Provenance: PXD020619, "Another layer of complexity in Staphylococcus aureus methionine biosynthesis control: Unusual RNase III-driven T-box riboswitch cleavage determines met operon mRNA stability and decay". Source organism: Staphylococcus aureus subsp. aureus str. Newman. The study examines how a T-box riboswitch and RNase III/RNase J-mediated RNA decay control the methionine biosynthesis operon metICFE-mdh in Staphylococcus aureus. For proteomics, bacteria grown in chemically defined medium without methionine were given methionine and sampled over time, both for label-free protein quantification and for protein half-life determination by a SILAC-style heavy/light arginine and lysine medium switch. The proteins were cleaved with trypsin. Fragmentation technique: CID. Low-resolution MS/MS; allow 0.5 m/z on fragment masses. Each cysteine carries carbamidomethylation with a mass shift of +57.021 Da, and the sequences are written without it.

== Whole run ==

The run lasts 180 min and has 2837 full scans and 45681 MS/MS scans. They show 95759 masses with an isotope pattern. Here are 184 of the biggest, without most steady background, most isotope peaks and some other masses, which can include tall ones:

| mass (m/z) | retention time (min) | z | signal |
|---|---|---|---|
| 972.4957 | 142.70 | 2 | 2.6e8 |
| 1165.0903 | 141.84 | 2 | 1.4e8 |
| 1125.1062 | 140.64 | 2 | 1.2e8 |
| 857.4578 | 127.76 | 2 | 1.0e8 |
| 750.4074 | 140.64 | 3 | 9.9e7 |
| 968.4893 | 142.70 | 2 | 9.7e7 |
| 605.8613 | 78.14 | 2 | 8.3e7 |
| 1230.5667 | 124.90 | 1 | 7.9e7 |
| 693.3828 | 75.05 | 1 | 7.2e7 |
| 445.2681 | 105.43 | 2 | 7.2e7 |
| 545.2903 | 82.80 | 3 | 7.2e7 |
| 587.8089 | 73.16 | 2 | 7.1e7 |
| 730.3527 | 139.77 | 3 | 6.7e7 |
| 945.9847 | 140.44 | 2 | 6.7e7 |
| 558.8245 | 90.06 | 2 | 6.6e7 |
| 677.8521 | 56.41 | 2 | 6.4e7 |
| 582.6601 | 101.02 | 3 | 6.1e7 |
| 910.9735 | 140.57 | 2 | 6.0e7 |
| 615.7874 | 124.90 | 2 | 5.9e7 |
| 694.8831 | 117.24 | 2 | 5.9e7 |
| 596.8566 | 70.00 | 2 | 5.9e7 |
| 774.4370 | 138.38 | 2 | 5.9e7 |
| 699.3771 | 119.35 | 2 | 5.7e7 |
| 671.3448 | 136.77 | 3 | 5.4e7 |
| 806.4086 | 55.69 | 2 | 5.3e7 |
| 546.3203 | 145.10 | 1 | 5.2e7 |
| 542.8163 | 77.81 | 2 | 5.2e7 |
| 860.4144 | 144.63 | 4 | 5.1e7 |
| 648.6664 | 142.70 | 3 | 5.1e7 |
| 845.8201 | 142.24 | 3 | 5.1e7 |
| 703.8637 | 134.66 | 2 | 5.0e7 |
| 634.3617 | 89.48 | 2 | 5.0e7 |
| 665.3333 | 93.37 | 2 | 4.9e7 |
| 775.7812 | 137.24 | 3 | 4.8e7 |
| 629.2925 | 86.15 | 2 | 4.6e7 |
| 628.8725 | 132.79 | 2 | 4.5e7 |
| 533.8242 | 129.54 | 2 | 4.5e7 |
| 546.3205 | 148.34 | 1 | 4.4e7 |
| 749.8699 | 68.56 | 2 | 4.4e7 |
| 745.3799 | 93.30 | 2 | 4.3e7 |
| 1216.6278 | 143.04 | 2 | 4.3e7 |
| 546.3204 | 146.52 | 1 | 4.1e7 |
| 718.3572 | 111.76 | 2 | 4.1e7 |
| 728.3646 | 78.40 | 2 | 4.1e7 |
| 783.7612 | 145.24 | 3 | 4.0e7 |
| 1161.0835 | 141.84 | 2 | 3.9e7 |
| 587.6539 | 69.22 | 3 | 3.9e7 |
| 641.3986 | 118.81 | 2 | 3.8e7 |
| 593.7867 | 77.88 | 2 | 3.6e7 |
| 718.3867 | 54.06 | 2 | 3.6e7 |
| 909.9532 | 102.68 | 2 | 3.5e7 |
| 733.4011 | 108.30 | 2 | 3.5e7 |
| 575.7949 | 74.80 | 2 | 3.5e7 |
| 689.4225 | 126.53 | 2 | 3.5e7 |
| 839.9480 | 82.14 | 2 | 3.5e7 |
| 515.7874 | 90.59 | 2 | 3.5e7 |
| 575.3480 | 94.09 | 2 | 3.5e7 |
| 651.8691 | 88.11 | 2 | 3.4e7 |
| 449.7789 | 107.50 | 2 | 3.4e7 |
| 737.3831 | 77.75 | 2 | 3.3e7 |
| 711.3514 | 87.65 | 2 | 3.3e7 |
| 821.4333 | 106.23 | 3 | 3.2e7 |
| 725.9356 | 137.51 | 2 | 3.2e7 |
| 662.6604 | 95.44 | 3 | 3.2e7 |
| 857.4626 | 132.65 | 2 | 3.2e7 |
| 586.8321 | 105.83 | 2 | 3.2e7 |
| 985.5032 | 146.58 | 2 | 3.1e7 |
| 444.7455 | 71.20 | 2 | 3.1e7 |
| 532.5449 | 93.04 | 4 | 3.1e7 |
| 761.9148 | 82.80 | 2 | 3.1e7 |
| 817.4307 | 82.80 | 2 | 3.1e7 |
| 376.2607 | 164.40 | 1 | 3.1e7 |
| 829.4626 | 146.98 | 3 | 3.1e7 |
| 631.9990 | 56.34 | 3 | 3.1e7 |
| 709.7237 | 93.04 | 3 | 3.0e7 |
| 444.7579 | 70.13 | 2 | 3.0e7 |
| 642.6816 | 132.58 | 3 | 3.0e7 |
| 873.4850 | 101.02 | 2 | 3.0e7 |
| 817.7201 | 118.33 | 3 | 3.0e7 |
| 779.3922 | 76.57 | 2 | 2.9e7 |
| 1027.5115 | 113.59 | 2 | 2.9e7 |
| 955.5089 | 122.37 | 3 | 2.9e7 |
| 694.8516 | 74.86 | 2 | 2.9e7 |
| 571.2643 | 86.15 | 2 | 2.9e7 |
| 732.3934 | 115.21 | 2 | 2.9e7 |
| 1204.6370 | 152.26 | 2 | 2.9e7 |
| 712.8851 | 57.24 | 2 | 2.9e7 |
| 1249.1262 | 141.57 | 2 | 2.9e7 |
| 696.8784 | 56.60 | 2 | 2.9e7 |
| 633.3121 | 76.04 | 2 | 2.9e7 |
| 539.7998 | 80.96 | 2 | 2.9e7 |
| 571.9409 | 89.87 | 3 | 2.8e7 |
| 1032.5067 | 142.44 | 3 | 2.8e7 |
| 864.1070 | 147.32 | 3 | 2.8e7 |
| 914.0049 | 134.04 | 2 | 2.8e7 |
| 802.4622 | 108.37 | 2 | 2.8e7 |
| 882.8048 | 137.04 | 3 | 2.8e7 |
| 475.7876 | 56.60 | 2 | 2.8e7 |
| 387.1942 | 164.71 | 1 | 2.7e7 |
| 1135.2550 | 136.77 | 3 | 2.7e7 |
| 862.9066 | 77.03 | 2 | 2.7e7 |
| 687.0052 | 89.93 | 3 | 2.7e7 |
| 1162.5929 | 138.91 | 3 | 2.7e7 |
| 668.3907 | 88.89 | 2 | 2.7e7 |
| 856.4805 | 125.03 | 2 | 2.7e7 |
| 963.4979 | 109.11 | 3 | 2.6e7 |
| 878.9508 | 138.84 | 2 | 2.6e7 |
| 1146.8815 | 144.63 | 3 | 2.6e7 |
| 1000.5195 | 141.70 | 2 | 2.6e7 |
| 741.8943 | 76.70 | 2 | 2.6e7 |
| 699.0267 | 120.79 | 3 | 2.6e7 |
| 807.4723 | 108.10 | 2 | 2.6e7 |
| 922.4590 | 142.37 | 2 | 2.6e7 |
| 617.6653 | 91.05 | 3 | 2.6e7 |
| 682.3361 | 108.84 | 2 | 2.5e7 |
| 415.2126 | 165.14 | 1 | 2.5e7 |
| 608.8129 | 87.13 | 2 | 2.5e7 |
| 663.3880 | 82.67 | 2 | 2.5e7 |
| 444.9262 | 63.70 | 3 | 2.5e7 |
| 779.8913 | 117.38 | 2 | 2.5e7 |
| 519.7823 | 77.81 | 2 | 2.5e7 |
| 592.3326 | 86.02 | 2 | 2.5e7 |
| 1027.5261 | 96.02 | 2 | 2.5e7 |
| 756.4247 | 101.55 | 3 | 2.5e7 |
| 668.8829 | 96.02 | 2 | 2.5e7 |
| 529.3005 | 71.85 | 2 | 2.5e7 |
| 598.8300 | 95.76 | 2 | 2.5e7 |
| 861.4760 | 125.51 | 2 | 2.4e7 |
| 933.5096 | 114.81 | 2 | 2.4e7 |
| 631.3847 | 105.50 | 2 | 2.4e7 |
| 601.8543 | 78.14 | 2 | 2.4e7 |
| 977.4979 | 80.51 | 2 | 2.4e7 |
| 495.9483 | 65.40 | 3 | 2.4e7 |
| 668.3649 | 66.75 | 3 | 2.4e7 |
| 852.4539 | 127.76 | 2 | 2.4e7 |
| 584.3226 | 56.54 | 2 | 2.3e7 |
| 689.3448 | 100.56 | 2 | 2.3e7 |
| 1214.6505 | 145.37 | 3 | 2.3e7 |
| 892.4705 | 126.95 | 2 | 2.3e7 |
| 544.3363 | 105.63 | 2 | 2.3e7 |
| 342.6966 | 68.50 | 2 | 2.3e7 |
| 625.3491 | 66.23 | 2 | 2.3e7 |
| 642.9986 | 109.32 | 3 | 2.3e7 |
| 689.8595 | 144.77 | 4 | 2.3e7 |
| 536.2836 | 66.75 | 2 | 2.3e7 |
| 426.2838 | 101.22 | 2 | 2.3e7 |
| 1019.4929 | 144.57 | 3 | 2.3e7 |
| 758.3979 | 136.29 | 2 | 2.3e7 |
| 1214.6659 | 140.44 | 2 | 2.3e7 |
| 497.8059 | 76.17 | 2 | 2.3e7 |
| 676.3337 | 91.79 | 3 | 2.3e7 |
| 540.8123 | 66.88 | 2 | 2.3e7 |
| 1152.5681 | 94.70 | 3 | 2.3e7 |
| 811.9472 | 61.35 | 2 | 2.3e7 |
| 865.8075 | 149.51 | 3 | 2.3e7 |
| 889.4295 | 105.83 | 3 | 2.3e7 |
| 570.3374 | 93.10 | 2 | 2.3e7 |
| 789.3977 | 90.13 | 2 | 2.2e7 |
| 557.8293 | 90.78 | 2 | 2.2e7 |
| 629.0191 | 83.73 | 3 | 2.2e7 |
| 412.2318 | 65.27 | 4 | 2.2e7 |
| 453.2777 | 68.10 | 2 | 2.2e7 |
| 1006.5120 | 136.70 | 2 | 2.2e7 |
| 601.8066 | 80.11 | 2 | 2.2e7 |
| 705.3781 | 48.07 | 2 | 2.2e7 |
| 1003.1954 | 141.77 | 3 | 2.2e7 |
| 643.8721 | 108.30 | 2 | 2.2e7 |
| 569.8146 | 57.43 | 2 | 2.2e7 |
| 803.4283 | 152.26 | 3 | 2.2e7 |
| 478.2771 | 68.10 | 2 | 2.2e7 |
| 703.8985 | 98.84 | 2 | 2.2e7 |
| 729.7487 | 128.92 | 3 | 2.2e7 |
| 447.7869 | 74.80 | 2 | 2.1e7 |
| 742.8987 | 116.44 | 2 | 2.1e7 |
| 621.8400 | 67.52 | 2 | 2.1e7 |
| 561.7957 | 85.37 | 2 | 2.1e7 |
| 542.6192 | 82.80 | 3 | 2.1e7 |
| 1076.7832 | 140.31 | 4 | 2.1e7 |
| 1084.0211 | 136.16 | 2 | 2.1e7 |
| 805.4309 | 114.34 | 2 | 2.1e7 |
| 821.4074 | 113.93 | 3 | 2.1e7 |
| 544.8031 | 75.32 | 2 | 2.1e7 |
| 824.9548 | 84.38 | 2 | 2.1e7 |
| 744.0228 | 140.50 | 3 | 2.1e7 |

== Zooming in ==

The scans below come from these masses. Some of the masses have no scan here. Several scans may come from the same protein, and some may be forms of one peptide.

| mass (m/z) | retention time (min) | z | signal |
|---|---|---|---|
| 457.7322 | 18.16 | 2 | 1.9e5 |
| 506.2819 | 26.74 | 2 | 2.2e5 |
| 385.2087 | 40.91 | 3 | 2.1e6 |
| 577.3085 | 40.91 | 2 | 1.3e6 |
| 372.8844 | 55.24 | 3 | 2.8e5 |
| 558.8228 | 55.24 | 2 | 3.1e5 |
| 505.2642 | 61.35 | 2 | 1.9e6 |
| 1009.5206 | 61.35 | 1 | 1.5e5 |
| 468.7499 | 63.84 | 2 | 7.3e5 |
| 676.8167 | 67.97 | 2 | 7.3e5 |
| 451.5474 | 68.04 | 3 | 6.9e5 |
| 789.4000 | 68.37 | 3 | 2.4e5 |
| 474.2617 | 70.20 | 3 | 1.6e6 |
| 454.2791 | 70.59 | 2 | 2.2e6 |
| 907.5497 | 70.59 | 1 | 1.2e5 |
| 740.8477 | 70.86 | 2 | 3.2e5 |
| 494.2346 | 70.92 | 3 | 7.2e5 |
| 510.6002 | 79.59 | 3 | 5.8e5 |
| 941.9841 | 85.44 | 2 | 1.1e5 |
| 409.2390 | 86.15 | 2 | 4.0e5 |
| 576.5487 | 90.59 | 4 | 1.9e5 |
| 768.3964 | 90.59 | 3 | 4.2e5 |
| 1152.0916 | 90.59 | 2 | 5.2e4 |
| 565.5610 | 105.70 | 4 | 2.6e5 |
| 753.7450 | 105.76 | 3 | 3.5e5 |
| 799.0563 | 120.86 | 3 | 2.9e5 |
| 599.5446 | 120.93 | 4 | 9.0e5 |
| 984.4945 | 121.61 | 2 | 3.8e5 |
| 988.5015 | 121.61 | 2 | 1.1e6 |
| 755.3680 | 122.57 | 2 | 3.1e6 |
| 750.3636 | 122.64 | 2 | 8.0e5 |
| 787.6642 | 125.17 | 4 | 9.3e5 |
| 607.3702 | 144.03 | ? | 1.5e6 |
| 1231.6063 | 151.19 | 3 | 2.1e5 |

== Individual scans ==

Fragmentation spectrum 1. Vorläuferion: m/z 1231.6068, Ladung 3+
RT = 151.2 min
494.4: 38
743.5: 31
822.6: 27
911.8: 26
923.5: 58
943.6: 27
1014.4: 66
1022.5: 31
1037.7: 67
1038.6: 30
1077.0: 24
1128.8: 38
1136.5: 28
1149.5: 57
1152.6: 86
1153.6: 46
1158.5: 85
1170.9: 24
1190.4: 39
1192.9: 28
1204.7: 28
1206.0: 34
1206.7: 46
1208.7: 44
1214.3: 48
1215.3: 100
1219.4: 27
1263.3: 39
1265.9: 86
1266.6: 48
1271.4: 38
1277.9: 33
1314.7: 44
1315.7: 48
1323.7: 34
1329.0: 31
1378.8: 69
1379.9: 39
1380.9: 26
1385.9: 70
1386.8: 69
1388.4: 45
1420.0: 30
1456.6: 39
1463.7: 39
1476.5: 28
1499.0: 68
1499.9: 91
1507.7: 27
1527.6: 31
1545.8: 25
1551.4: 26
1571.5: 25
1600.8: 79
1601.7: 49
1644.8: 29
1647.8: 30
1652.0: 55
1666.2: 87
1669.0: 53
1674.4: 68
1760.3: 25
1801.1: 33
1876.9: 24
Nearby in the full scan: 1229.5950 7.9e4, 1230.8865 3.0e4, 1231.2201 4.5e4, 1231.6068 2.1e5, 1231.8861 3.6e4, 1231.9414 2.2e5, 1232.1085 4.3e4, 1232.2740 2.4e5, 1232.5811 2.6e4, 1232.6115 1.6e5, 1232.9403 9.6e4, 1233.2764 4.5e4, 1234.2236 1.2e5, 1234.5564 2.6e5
Sequence: RGITEADASINWALGLMNEGSQIIDNTTNLFGDR
Probability: 90%
Competing matches: none close
Protein: FeS assembly protein SufD (sufD, A0A0H3KFA1)
Fragment assignments: 494.4 y4, 743.5 b7, 822.6 y7, 923.5 y8, 1022.5 b19^2, 1037.7 y9, 1038.6 y9 iso1, 1128.8 b11, 1152.6 y10, 1153.6 y10 iso1, 1158.5 b22^2, 1190.4 y22^2, 1265.9 y11, 1271.4 b24^2, 1314.7 b12, 1329.0 b25^2, 1378.8 y12, 1379.9 y12 iso1, 1385.9 b26^2 or b13, 1499.0 b14, 1669.0 b16, 1760.3 b33^2 or y33-H2O^2, 1876.9 y17-NH3

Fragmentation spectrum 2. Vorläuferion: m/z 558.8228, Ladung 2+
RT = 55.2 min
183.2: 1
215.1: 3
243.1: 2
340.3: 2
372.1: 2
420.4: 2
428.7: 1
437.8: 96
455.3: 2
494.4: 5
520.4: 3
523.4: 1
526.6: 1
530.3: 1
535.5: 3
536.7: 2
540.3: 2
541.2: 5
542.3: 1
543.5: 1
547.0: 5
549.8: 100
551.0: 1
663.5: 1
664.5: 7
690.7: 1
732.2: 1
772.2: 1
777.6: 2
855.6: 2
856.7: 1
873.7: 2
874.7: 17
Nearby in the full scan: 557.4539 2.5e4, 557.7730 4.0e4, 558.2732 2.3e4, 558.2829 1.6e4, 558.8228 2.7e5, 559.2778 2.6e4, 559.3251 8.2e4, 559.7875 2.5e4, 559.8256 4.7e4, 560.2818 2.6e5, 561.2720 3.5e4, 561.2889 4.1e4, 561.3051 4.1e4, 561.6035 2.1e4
Sequence: ELPIEDVK[+8.0142]R[+10.0083]
Probability: 99%
Competing matches: none close
Protein: FeS assembly protein SufD (sufD, A0A0H3KFA1)
Fragment assignments: 215.1 a2, 340.3 b3, 420.4 y3, 437.8 y7^2, 494.4 y8^2, 535.5 y4, 549.8 precursor-H2O^2, 664.5 y5, 777.6 y6, 874.7 y7

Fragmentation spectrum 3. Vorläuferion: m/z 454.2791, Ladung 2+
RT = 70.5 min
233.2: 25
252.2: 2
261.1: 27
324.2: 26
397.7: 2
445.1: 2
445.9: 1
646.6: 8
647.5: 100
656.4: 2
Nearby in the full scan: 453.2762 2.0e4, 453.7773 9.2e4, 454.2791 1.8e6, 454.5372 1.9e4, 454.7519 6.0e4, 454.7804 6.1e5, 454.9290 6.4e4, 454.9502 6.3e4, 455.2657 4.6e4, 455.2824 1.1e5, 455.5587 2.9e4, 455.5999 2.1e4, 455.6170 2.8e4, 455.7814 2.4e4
Sequence: LFPNIAPK[+8.0142]
Probability: 80%
Competing matches: none close
Protein: Putative peptidyl-prolyl cis-trans isomerase (SAV0954, Q99VD4), if the peptide is right
Fragment assignments: 233.2 a2, 252.2 y2, 261.1 b2, 324.2 y6^2, 397.7 y7^2, 647.5 y6, 656.4 b6

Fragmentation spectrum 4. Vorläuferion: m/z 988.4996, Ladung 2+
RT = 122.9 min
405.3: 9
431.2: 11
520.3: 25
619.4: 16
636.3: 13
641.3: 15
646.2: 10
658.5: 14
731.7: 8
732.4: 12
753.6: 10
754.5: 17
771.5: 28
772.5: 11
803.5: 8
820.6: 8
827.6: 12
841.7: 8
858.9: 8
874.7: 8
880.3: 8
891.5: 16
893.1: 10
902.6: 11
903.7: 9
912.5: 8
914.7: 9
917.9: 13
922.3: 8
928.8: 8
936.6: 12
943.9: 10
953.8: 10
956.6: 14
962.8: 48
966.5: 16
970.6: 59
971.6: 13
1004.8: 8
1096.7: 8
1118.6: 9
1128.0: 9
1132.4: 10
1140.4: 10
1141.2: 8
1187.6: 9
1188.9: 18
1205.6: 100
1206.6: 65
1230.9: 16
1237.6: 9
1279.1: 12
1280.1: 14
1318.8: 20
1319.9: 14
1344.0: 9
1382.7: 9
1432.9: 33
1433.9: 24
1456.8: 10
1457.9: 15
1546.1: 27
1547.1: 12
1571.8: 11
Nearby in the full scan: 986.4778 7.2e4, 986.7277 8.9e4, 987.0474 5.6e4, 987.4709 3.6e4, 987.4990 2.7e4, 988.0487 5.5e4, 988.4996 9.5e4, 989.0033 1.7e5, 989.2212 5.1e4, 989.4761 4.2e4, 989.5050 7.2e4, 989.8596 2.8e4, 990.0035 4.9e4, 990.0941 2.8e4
Sequence: TTDILNISEEQLVDYSK[+8.0142]
Probability: 99%
Competing matches: none close
Protein: FeS assembly protein SufD (sufD, A0A0H3KFA1)
Fragment assignments: 405.3 y3, 431.2 b4, 520.3 y4, 619.4 y5, 641.3 b6-NH3, 658.5 b6, 732.4 y6, 753.6 b7-H2O, 754.5 b7-NH3, 771.5 b7, 772.5 b7 iso1, 970.6 b9-NH3, 1118.6 y9, 1205.6 y10, 1206.6 y10 iso1, 1318.8 y11, 1319.9 y11 iso1, 1432.9 y12, 1433.9 y12 iso1, 1456.8 b13, 1571.8 b14

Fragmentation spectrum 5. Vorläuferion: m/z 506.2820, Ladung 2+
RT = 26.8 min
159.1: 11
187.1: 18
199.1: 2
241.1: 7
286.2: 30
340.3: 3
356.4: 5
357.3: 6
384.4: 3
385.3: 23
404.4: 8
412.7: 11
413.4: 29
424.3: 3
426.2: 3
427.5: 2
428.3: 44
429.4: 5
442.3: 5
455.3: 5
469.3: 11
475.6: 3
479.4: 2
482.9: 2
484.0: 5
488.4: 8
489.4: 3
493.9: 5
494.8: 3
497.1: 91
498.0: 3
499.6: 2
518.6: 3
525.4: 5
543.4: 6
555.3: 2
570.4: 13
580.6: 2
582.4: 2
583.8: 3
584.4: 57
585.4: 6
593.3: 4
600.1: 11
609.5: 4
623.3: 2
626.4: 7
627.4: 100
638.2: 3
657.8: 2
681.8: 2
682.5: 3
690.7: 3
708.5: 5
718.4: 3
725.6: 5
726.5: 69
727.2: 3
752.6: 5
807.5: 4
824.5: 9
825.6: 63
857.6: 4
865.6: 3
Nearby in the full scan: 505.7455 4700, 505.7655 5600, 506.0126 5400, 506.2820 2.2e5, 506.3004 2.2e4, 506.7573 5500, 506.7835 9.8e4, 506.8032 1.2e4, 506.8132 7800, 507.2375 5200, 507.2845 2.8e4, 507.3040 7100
Sequence: SVVVGTGEQK[+8.0142]
Probability: 99%
Competing matches: none close
Protein: FeS assembly protein SufD (sufD, A0A0H3KFA1)
Fragment assignments: 159.1 a2, 187.1 b2, 286.2 b3, 357.3 a4, 385.3 b4, 404.4 y8-H2O^2, 413.4 y8^2, 424.3 b5-H2O, 442.3 b5, 469.3 y4, 497.1 precursor-H2O^2, 525.4 b6-H2O, 543.4 b6, 570.4 y5, 582.4 b7-H2O, 627.4 y6, 708.5 y7-H2O, 726.5 y7, 807.5 y8-H2O, 825.6 y8, 857.6 b9

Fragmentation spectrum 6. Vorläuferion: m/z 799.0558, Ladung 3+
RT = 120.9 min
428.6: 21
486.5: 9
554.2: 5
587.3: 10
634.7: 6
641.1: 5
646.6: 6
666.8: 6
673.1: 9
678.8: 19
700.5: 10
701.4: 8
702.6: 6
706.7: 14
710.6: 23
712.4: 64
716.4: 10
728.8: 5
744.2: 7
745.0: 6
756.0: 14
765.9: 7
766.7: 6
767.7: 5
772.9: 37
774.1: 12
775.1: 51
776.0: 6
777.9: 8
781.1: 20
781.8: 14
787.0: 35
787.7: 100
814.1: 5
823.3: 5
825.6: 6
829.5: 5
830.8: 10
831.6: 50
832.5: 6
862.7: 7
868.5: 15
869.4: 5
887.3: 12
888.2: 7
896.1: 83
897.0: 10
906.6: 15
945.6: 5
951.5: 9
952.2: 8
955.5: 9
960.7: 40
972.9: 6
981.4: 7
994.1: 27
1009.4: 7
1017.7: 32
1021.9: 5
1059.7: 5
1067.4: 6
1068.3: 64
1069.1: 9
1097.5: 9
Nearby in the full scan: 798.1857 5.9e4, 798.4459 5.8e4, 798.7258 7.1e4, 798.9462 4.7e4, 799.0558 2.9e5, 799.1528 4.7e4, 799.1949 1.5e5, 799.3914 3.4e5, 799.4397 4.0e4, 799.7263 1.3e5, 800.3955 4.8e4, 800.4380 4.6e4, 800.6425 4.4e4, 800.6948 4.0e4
Sequence: EMTNEEIEQAIK[+8.0142]DFGEATR[+10.0083]R[+10.0083]
Probability: 99%
Competing matches: none close
Protein: NADH-dependent flavin oxidoreductase (NWMN_0826, A0A0H3KBS1)
Fragment assignments: 486.5 y8^2, 587.3 b5-H2O, 646.6 y11^2, 678.8 y17^3, 710.6 y12^2, 775.1 y13^2, 831.6 y14^2, 896.1 y15^2, 951.5 y16-H2O^2, 960.7 y16^2, 1017.7 y17^2, 1068.3 y18^2

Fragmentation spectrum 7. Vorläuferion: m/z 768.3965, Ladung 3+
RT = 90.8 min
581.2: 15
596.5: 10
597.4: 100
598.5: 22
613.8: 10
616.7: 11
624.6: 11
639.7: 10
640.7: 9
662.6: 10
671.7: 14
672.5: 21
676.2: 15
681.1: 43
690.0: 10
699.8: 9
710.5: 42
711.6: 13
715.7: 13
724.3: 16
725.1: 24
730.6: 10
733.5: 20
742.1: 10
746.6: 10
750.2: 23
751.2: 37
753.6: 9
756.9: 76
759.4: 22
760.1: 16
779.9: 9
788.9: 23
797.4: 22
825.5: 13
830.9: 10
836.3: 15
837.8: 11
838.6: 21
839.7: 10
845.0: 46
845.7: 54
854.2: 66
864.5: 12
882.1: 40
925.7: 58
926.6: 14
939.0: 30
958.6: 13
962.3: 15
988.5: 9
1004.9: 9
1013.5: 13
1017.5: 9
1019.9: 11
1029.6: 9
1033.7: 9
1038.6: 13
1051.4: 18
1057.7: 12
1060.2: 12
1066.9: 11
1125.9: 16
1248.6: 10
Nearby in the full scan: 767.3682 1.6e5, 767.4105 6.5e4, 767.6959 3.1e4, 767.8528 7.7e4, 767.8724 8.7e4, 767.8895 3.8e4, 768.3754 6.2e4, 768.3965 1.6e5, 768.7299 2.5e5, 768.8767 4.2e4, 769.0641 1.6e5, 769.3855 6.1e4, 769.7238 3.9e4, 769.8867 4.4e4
Sequence: QHDVK[+8.0142]GDVYQSLSQLPESVR[+10.0083]
Probability: 99%
Competing matches: none close
Protein: FeS assembly protein SufD (sufD, A0A0H3KFA1)
Fragment assignments: 597.4 y5, 681.1 b12-H2O^2, 690.0 b12^2, 710.5 y6, 711.6 y6 iso1, 733.5 b13^2, 838.6 y7, 839.7 y7 iso1, 854.2 b15^2, 925.7 y8, 926.6 y8 iso1, 962.3 y17^2, 1019.9 y18^2, 1038.6 y9, 1060.2 b19^2, 1125.9 y10

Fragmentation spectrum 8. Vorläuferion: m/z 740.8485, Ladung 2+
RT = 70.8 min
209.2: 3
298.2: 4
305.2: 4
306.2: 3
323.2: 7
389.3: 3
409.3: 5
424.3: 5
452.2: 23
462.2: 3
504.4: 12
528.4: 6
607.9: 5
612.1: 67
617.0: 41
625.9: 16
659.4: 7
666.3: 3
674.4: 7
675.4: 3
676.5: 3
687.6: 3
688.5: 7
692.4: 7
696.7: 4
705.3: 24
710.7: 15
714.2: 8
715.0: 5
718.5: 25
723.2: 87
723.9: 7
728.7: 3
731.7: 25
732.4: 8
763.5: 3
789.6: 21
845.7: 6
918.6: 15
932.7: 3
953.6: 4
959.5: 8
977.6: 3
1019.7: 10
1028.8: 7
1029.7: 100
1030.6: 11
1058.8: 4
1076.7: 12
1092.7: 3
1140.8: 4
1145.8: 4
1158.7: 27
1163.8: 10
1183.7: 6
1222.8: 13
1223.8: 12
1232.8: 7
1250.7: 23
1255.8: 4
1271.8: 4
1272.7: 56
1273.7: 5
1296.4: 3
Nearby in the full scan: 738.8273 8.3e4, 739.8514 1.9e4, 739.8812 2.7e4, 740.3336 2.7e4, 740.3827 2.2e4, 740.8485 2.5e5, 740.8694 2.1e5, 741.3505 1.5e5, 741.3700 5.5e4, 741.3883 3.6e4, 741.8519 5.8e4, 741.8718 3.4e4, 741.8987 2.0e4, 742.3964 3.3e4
Sequence: AHNEPSWMTELR[+10.0083]
Probability: 99%
Competing matches: none close
Protein: FeS assembly protein SufD (sufD, A0A0H3KFA1)
Fragment assignments: 209.2 b2, 298.2 y2, 305.2 b3-H2O, 323.2 b3, 409.3 y3-H2O, 424.3 a4, 452.2 b4, 528.4 y4, 659.4 y5, 705.3 y11^2, 731.7 precursor-H2O^2, 845.7 y6, 932.7 y7, 953.6 b8, 1029.7 y8, 1030.6 y8 iso1, 1140.8 y9-H2O, 1158.7 y9, 1183.7 b10, 1255.8 y10-NH3, 1272.7 y10, 1273.7 y10 iso1

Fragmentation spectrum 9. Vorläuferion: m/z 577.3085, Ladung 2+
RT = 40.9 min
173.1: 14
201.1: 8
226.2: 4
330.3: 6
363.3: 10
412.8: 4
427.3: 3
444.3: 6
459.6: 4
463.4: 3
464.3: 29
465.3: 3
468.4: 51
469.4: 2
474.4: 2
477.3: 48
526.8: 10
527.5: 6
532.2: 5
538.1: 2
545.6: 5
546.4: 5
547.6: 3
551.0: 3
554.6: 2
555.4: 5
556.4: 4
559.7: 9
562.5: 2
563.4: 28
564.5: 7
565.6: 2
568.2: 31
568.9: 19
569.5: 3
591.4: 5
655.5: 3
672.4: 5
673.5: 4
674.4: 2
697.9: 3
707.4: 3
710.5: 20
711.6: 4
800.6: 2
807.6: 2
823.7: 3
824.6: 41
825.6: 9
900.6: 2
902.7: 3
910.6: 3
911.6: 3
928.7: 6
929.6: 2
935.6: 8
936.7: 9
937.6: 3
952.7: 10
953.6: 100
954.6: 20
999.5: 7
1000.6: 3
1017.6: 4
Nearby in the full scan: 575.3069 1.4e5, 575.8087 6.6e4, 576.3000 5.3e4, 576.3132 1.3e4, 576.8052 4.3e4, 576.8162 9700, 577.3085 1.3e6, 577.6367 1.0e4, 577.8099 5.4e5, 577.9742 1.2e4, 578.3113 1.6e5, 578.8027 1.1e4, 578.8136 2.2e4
Sequence: TVENFVTHAK[+8.0142]
Probability: 99%
Competing matches: none close
Protein: Putative peptidyl-prolyl cis-trans isomerase (SAV0954, Q99VD4)
Fragment assignments: 173.1 a2, 201.1 b2, 226.2 y2, 330.3 b3, 363.3 y3, 427.3 b4-NH3, 444.3 b4, 464.3 y4, 465.3 y4 iso1, 468.4 y8-H2O^2, 477.3 y8^2, 526.8 y9^2, 546.4 y5-NH3, 563.4 y5, 564.5 y5 iso1, 568.2 precursor-H2O^2, 591.4 b5, 672.4 b6-H2O, 710.5 y6, 711.6 y6 iso1, 807.6 y7-NH3, 824.6 y7, 825.6 y7 iso1, 910.6 b8-H2O, 928.7 b8, 929.6 b8 iso1, 935.6 y8-H2O, 953.6 y8, 954.6 y8 iso1, 999.5 b9, 1000.6 b9 iso1

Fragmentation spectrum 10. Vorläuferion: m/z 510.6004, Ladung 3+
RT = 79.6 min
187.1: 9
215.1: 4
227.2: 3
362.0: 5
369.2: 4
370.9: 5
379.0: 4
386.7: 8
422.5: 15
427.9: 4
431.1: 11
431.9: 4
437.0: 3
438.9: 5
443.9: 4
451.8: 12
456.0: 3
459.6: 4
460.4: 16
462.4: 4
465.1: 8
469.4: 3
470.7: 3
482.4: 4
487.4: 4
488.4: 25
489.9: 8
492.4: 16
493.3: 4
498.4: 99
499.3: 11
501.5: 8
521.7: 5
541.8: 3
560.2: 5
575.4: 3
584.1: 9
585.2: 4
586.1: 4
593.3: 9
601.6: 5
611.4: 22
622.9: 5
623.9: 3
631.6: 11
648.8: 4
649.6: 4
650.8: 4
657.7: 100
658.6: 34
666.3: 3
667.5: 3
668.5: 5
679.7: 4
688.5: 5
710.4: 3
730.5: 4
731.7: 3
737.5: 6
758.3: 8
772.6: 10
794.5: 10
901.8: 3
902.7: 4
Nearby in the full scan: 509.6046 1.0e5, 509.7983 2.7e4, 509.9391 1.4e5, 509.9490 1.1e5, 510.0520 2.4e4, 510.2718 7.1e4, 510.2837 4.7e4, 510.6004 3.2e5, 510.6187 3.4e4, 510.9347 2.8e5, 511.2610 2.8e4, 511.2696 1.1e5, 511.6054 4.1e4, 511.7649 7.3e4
Sequence: EHASSVFNGIGYIK[+8.0142]
Probability: 99%
Competing matches: none close
Protein: FeS assembly protein SufD (sufD, A0A0H3KFA1)
Fragment assignments: 431.1 y3, 460.4 y8^2, 465.1 b9^2, 488.4 y4, 593.3 b6-H2O, 601.6 y5, 611.4 b6, 688.5 b13^2, 758.3 b7, 772.6 y7

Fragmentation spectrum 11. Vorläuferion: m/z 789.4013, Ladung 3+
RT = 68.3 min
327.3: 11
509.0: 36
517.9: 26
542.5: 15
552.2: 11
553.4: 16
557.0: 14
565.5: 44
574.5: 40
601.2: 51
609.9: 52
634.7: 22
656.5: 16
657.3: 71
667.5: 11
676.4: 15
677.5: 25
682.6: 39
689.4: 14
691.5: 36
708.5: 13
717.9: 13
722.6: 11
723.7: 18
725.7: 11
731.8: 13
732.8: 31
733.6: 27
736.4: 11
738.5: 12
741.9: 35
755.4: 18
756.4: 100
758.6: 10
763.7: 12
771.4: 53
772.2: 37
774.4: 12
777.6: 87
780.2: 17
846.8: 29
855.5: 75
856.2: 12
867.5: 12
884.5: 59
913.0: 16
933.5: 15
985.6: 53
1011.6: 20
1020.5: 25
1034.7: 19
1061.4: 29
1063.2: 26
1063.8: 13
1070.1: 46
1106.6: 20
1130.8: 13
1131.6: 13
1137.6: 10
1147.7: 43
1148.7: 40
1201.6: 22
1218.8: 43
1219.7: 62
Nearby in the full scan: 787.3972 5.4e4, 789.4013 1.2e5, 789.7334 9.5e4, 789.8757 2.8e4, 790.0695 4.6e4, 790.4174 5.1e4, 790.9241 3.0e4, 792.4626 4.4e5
Sequence: NLVIQHNNTIAYTQVDDNASK[+8.0142]
Probability: 99%
Competing matches: none close
Protein: FeS assembly protein SufD (sufD, A0A0H3KFA1)
Fragment assignments: 327.3 b3, 517.9 b9^2, 574.5 b10^2, 609.9 b11^2, 657.3 y6, 682.6 b12-H2O^2, 691.5 b12^2, 741.9 b13^2, 756.4 y7, 774.4 y14^2, 855.5 b15^2, 884.5 y8, 913.0 b16^2, 933.5 b8, 985.6 y9, 1011.6 y18-H2O^2, 1020.5 y18^2, 1034.7 b9, 1063.2 b19^2, 1070.1 y19^2, 1106.6 b20^2, 1147.7 b10, 1218.8 b11, 1219.7 y11

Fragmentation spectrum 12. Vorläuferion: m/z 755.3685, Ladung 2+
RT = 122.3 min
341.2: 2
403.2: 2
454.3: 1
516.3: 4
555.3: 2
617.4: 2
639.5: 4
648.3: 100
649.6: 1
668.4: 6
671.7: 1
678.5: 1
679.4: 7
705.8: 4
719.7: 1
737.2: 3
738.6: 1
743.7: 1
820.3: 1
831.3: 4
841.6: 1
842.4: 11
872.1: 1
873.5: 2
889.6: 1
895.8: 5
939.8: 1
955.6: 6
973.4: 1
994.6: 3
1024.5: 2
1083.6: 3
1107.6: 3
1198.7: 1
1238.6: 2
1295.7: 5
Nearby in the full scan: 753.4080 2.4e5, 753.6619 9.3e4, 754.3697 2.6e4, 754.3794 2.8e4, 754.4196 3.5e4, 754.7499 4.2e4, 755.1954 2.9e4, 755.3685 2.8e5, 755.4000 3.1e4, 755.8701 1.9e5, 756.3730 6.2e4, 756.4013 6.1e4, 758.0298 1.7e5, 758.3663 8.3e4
Sequence: VDPDQLYYLMSR[+10.0083]
Probability: 99%
Competing matches: none close
Protein: FeS assembly protein SufD (sufD, A0A0H3KFA1)
Fragment assignments: 403.2 y3, 516.3 y4, 555.3 b5, 639.5 y10-H2O^2, 648.3 y10^2, 668.4 b6, 679.4 y5, 705.8 y11^2, 831.3 b7, 842.4 y6, 955.6 y7, 994.6 b8, 1083.6 y8, 1107.6 b9, 1238.6 b10, 1295.7 y10

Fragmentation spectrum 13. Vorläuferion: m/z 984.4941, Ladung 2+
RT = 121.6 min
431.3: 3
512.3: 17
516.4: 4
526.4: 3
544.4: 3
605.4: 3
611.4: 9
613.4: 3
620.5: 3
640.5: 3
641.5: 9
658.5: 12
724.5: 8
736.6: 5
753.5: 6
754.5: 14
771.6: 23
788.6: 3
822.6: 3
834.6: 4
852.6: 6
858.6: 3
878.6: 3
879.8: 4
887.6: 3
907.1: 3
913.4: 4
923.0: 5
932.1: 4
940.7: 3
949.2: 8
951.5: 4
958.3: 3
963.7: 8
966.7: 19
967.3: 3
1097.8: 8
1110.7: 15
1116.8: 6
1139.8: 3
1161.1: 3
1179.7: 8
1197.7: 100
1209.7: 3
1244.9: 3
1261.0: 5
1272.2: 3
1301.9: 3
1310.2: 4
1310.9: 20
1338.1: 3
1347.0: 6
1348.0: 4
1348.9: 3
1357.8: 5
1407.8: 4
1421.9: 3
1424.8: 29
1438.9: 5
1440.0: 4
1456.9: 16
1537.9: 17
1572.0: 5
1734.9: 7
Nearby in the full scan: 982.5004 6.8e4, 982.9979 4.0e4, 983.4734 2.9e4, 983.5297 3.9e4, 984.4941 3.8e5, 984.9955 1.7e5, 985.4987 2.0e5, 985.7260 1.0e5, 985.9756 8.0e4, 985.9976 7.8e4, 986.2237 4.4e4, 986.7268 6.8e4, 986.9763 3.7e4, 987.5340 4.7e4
Against scan 4, this peptide measures about 8.01 Da lighter. The peaks in common include scan 4's b4, b6, b7, b13 and b14. Moved by the same mass: that scan's y4 to 512.3, y5 to 611.4, y6 to 724.5, y9 to 1110.7, y10 to 1197.7.
Sequence: TTDILNISEEQLVDYSK
Probability: 99%
Competing matches: none close
Protein: FeS assembly protein SufD (sufD, A0A0H3KFA1)
Fragment assignments: 431.3 b4, 512.3 y4, 516.4 a5, 526.4 b5-H2O, 544.4 b5, 611.4 y5, 640.5 b6-H2O, 641.5 b6-NH3, 658.5 b6, 724.5 y6, 753.5 b7-H2O, 754.5 b7-NH3, 771.6 b7, 834.6 y7-H2O, 852.6 y7, 858.6 b8, 1110.7 y9, 1116.8 b10, 1179.7 y10-H2O, 1197.7 y10, 1244.9 b11, 1310.9 y11, 1357.8 b12, 1407.8 y12-NH3, 1424.8 y12, 1438.9 b13-H2O, 1456.9 b13, 1537.9 y13, 1572.0 b14, 1734.9 b15

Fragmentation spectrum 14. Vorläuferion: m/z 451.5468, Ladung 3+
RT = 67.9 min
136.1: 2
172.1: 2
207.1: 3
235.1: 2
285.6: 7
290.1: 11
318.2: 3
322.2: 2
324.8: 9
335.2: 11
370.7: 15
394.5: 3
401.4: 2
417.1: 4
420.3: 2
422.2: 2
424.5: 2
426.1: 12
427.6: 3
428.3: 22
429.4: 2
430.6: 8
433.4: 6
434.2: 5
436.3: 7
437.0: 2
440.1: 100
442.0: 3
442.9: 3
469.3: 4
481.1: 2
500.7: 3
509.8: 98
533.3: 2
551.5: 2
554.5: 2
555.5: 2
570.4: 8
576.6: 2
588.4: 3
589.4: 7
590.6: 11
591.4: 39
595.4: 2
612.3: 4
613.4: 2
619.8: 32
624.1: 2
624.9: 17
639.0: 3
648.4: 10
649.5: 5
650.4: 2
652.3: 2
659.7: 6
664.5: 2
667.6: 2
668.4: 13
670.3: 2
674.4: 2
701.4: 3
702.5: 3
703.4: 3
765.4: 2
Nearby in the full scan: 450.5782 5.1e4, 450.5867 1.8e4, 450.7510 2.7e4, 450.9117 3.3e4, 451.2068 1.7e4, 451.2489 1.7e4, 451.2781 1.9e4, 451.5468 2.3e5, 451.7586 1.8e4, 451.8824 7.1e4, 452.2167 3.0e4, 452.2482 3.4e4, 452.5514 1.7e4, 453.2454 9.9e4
Sequence: NGYYDGITFHR[+10.0083]
Probability: 99%
Competing matches: none close
Protein: Putative peptidyl-prolyl cis-trans isomerase (SAV0954, Q99VD4)
Fragment assignments: 318.2 b3-NH3, 322.2 y2, 335.2 b3, 370.7 y6^2, 428.3 y7^2, 469.3 y3, 509.8 y8^2, 570.4 y4, 591.4 y9^2, 619.8 y10^2

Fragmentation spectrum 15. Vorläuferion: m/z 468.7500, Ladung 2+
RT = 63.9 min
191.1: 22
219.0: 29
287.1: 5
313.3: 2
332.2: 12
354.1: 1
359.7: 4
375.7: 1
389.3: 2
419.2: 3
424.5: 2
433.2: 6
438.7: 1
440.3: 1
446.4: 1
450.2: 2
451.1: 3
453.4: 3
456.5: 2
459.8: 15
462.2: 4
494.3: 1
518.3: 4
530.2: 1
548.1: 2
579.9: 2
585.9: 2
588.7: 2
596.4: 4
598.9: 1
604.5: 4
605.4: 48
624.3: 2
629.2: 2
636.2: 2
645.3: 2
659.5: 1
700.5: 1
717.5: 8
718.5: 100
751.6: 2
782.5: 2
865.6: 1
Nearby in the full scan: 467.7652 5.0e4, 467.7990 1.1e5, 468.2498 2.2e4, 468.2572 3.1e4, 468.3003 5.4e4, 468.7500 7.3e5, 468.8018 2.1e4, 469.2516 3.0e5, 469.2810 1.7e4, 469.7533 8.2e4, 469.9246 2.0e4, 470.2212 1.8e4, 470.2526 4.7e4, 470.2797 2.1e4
Sequence: AFLSEYAK[+8.0142]
Probability: 99%
Competing matches: none close
Protein: Mannitol-1-phosphate 5-dehydrogenase (mtlD, A6QJ00)
Fragment assignments: 191.1 a2, 219.0 b2, 332.2 b3, 359.7 y6^2, 389.3 y3, 419.2 b4, 433.2 y7^2, 459.8 precursor-H2O^2, 518.3 y4, 605.4 y5, 718.5 y6

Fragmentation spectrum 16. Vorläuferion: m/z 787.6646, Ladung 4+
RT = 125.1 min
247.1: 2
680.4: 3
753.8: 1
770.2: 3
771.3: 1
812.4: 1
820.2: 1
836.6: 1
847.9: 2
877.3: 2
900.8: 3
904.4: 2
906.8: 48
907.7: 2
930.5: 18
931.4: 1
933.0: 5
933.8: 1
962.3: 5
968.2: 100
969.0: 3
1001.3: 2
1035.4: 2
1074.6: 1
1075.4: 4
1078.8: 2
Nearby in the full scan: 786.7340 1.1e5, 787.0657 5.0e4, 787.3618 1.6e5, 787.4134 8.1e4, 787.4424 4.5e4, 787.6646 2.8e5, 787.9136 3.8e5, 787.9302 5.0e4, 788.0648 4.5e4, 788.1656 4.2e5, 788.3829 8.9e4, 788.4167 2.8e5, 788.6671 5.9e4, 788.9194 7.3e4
Sequence: FVLAPLTHISSNDDGTISDVELPYIEK[+8.0142]R[+10.0083]
Probability: 80%
Competing matches: none close
Protein: NADH-dependent flavin oxidoreductase (NWMN_0826, A0A0H3KBS1), if the peptide is right
Fragment assignments: 877.3 y15^2, 906.8 y24^3, 930.5 y25^3, 968.2 y26^3

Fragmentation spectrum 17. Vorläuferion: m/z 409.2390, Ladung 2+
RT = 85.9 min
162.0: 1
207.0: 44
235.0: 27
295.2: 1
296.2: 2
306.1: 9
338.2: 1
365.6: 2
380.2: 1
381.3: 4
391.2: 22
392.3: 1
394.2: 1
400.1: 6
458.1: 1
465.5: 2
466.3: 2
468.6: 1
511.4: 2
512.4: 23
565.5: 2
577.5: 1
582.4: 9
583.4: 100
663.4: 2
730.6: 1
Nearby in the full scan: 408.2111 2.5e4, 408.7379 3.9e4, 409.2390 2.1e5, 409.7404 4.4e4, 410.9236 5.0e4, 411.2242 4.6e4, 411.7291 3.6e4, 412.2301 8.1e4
Sequence: SFAPFLK[+8.0142]
Probability: 98%
Competing matches: none close
Protein: Mannitol-1-phosphate 5-dehydrogenase (mtlD, A6QJ00)
Fragment assignments: 207.0 a2, 235.0 b2, 306.1 b3, 365.6 y6^2, 400.1 precursor-H2O^2, 512.4 y4, 583.4 y5, 663.4 b6

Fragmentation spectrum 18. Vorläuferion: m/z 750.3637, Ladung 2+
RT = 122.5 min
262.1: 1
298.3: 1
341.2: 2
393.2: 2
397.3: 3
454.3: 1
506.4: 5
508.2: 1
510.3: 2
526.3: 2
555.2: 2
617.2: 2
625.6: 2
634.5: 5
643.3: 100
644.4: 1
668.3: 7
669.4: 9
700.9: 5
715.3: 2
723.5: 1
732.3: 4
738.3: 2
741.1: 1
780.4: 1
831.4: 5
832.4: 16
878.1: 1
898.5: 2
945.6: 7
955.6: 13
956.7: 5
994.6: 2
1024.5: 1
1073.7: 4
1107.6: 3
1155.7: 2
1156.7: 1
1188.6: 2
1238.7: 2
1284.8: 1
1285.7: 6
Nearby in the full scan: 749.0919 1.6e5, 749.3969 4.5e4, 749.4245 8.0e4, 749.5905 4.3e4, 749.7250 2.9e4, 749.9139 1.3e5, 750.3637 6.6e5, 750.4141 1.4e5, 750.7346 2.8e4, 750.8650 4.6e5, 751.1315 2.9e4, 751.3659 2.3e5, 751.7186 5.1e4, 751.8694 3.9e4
Relative to scan 12, the neutral mass is about 10.01 Da lighter. Shared peaks include that scan's b6, b7, b9 and b10. Moved by the same mass: that scan's y3 to 393.2, y4 to 506.4, y5 to 669.4, y6 to 832.4, y7 to 945.6.
Sequence: VDPDQLYYLMSR
Probability: 99%
Competing matches: none close
Protein: FeS assembly protein SufD (sufD, A0A0H3KFA1)
Fragment assignments: 393.2 y3, 506.4 y4, 634.5 y10-H2O^2, 643.3 y10^2, 668.3 b6, 669.4 y5, 700.9 y11^2, 831.4 b7, 832.4 y6, 945.6 y7, 1073.7 y8, 1107.6 b9, 1238.7 b10, 1285.7 y10

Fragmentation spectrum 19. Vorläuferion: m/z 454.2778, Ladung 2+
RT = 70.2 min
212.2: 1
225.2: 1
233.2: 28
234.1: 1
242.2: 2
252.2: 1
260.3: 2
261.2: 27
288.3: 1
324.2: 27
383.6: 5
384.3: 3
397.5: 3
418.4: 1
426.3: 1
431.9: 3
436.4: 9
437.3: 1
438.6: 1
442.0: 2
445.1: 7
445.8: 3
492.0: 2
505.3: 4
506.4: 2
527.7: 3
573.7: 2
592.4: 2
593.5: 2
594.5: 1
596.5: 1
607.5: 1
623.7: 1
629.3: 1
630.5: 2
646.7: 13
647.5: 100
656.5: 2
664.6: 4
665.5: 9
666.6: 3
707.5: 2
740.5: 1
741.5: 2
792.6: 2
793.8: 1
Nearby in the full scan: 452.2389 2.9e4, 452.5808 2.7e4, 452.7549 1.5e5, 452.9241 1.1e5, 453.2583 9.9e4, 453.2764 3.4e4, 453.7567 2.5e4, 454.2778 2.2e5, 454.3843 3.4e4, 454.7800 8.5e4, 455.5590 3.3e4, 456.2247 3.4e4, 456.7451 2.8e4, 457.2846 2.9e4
Sequence: LFPNIAPK[+8.0142]
Probability: 95%
Competing matches: none close
Protein: Putative peptidyl-prolyl cis-trans isomerase (SAV0954, Q99VD4)
Fragment assignments: 233.2 a2, 261.2 b2, 324.2 y6^2, 436.4 y4, 437.3 y4 iso1, 647.5 y6

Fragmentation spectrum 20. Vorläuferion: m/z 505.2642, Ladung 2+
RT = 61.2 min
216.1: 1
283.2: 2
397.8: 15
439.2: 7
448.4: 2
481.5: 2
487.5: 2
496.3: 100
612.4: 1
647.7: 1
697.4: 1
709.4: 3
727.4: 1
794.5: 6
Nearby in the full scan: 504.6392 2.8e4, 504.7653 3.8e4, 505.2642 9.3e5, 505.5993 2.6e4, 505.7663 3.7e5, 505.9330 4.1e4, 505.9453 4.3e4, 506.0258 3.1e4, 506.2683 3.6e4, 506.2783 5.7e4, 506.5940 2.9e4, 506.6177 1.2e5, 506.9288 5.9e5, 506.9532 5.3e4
Sequence: GGTPWLDQK[+8.0142]
Probability: 99%
Competing matches: none close
Protein: Putative peptidyl-prolyl cis-trans isomerase (SAV0954, Q99VD4)
Fragment assignments: 216.1 b3, 283.2 y2, 397.8 y6^2, 439.2 y7-H2O^2, 448.4 y7^2, 496.3 precursor-H2O^2, 612.4 b6, 709.4 b7-H2O, 727.4 b7, 794.5 y6

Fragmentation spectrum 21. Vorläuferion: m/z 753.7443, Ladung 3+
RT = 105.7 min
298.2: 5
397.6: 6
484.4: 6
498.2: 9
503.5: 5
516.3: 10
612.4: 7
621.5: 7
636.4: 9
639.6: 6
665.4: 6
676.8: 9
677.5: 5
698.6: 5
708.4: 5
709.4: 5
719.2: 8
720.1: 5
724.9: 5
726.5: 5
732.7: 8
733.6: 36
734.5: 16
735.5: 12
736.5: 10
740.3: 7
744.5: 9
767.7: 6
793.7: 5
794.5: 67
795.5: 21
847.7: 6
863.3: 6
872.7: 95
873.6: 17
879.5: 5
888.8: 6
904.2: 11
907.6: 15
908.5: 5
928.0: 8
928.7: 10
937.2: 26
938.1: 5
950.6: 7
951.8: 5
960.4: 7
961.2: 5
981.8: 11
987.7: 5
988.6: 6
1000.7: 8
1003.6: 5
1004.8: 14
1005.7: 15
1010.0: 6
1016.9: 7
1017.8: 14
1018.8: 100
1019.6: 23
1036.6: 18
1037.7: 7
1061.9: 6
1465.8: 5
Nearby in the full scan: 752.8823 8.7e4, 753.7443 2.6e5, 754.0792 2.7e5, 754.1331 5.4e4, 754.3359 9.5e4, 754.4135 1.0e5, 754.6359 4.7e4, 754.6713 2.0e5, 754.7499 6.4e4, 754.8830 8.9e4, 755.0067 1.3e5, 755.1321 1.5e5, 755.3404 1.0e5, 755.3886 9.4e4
Sequence: SK[+8.0142]YEPLFDK[+8.0142]VELPNGVELR[+10.0083]
Probability: 99%
Competing matches: none close
Protein: NADH-dependent flavin oxidoreductase (NWMN_0826, A0A0H3KBS1)
Fragment assignments: 498.2 b4-H2O, 516.3 b4, 612.4 b10^2, 636.4 y11^2, 676.8 b11^2, 708.4 b6-H2O, 709.4 b6-NH3, 726.5 b6, 733.6 b12^2, 767.7 y13^2, 794.5 y7, 795.5 y7 iso1, 872.7 y15^2, 907.6 y8, 908.5 y8 iso1, 937.2 y16^2, 981.8 b17^2, 988.6 b8, 1018.8 y17^2, 1036.6 y9, 1037.7 y9 iso1, 1465.8 b12

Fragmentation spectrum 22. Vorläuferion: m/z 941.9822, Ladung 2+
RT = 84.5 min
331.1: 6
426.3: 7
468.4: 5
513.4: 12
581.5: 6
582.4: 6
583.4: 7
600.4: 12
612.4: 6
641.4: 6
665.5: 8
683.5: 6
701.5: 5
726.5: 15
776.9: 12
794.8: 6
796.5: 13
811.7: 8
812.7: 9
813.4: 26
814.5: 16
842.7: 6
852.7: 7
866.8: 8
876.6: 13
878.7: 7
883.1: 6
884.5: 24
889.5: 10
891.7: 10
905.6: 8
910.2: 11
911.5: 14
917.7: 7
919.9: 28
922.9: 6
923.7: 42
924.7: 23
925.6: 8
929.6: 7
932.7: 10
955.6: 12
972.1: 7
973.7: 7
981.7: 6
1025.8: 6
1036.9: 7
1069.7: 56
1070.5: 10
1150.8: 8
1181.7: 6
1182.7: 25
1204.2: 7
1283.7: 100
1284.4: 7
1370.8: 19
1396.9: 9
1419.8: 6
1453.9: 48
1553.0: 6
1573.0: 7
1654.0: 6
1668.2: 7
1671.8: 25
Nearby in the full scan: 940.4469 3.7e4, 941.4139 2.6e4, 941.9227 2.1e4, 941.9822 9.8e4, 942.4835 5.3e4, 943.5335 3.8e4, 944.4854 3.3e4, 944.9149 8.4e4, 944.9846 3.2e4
Sequence: SQDVGITINAASNVSDVGK[+8.0142]
Probability: 99%
Competing matches: none close
Protein: NADH-dependent flavin oxidoreductase (NWMN_0826, A0A0H3KBS1)
Fragment assignments: 331.1 b3, 426.3 y4, 513.4 y5, 582.4 b6-H2O, 583.4 b6-NH3, 600.4 b6, 612.4 y6, 683.5 b7-H2O, 701.5 b7, 726.5 y7, 776.9 y16^2, 796.5 b8-H2O, 813.4 y8, 814.5 b8, 884.5 y9, 889.5 y18-H2O^2, 911.5 b9-NH3, 955.6 y10, 981.7 b10-H2O, 1069.7 y11, 1182.7 y12, 1283.7 y13, 1370.8 b14, 1396.9 y14, 1453.9 y15, 1553.0 y16, 1573.0 b16, 1654.0 b17-H2O, 1671.8 b17

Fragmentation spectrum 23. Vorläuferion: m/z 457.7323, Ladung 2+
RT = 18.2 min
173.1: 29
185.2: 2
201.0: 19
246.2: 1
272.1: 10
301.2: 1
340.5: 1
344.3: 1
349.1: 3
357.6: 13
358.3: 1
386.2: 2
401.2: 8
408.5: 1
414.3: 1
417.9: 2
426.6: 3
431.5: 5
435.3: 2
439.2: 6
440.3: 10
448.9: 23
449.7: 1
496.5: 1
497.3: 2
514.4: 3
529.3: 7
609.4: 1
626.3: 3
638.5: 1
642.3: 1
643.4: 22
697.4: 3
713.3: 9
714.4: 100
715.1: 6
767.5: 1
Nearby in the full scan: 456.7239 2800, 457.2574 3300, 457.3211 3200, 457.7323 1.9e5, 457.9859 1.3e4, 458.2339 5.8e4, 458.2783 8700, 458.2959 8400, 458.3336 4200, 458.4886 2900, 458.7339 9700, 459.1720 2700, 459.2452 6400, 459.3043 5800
Sequence: SIANQESR[+10.0083]
Probability: 99%
Competing matches: none close
Protein: FeS assembly protein SufD (sufD, A0A0H3KFA1)
Fragment assignments: 173.1 a2, 185.2 y1, 201.0 b2, 272.1 y2 or b3, 357.6 y6^2, 386.2 b4, 401.2 y3, 448.9 precursor-H2O^2, 514.4 b5, 529.3 y4, 643.4 y5 or b6, 697.4 y6-NH3, 713.3 b7-NH3, 714.4 y6

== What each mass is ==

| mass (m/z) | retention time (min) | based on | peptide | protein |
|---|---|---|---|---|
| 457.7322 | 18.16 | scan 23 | SIANQESR[+10.0083] | sufD |
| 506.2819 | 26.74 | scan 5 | SVVVGTGEQK[+8.0142] | sufD |
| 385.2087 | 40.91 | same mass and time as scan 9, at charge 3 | TVENFVTHAK[+8.0142] | SAV0954 |
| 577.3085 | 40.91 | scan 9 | TVENFVTHAK[+8.0142] | SAV0954 |
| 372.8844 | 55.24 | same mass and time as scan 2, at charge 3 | ELPIEDVK[+8.0142]R[+10.0083] | sufD |
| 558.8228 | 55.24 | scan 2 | ELPIEDVK[+8.0142]R[+10.0083] | sufD |
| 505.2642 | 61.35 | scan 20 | GGTPWLDQK[+8.0142] | SAV0954 |
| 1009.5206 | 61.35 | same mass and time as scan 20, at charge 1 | GGTPWLDQK[+8.0142] | SAV0954 |
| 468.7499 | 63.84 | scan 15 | AFLSEYAK[+8.0142] | mtlD |
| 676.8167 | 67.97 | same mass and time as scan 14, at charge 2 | NGYYDGITFHR[+10.0083] | SAV0954 |
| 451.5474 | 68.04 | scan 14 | NGYYDGITFHR[+10.0083] | SAV0954 |
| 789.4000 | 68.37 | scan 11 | NLVIQHNNTIAYTQVDDNASK[+8.0142] | sufD |
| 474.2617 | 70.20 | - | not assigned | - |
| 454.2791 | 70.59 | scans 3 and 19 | LFPNIAPK[+8.0142] | SAV0954 |
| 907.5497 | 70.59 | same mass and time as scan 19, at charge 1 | LFPNIAPK[+8.0142] | SAV0954 |
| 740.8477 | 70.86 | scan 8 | AHNEPSWMTELR[+10.0083] | sufD |
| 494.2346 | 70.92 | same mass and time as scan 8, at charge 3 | AHNEPSWMTELR[+10.0083] | sufD |
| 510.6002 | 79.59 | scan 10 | EHASSVFNGIGYIK[+8.0142] | sufD |
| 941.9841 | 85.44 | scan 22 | SQDVGITINAASNVSDVGK[+8.0142] | NADH-dependent flavin oxidoreductase (A0A0H3KBS1) |
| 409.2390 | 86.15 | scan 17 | SFAPFLK[+8.0142] | mtlD |
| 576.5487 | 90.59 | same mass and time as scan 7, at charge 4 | QHDVK[+8.0142]GDVYQSLSQLPESVR[+10.0083] | sufD |
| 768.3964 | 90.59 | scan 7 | QHDVK[+8.0142]GDVYQSLSQLPESVR[+10.0083] | sufD |
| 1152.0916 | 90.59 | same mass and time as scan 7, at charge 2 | QHDVK[+8.0142]GDVYQSLSQLPESVR[+10.0083] | sufD |
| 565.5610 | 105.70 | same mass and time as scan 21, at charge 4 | SK[+8.0142]YEPLFDK[+8.0142]VELPNGVELR[+10.0083] | NADH-dependent flavin oxidoreductase (A0A0H3KBS1) |
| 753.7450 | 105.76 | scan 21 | SK[+8.0142]YEPLFDK[+8.0142]VELPNGVELR[+10.0083] | NADH-dependent flavin oxidoreductase (A0A0H3KBS1) |
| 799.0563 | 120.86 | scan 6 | EMTNEEIEQAIK[+8.0142]DFGEATR[+10.0083]R[+10.0083] | NADH-dependent flavin oxidoreductase (A0A0H3KBS1) |
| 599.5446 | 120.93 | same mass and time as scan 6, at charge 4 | EMTNEEIEQAIK[+8.0142]DFGEATR[+10.0083]R[+10.0083] | NADH-dependent flavin oxidoreductase (A0A0H3KBS1) |
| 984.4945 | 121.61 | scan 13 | TTDILNISEEQLVDYSK | sufD |
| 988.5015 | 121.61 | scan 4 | TTDILNISEEQLVDYSK[+8.0142] | sufD |
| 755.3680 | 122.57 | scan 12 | VDPDQLYYLMSR[+10.0083] | sufD |
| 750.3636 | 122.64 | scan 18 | VDPDQLYYLMSR | sufD |
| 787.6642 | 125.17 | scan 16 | FVLAPLTHISSNDDGTISDVELPYIEK[+8.0142]R[+10.0083] (uncertain) | NADH-dependent flavin oxidoreductase (A0A0H3KBS1), if the peptide is right |
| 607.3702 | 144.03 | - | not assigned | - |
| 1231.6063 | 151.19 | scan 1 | RGITEADASINWALGLMNEGSQIIDNTTNLFGDR | sufD |

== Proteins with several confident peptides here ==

- Scans 1, 2, 4, 5, 7, 8, 10, 11, 12, 13, 18 and 23: 10 peptides of FeS assembly protein SufD (sufD, A0A0H3KFA1). These scans cover residues 2-30, 60-79, 89-109, 247-280, 287-296, 322-335, 341-348, 382-393 and 415-423 of its 435 residues.
- Scans 6, 21 and 22: 3 peptides of NADH-dependent flavin oxidoreductase (NWMN_0826, A0A0H3KBS1). These scans cover residues 3-21, 52-70 and 143-162 of its 375 residues. Scan 16 may belong here too.
- Scans 9, 14, 19 and 20: 4 peptides of Putative peptidyl-prolyl cis-trans isomerase (SAV0954, Q99VD4). These scans cover residues 31-59 and 148-156 of its 197 residues. Scan 3 may belong here too.
- Scans 15 and 17: 2 peptides of Mannitol-1-phosphate 5-dehydrogenase (mtlD, A6QJ00). These scans cover residues 100-106 and 344-351 of its 368 residues.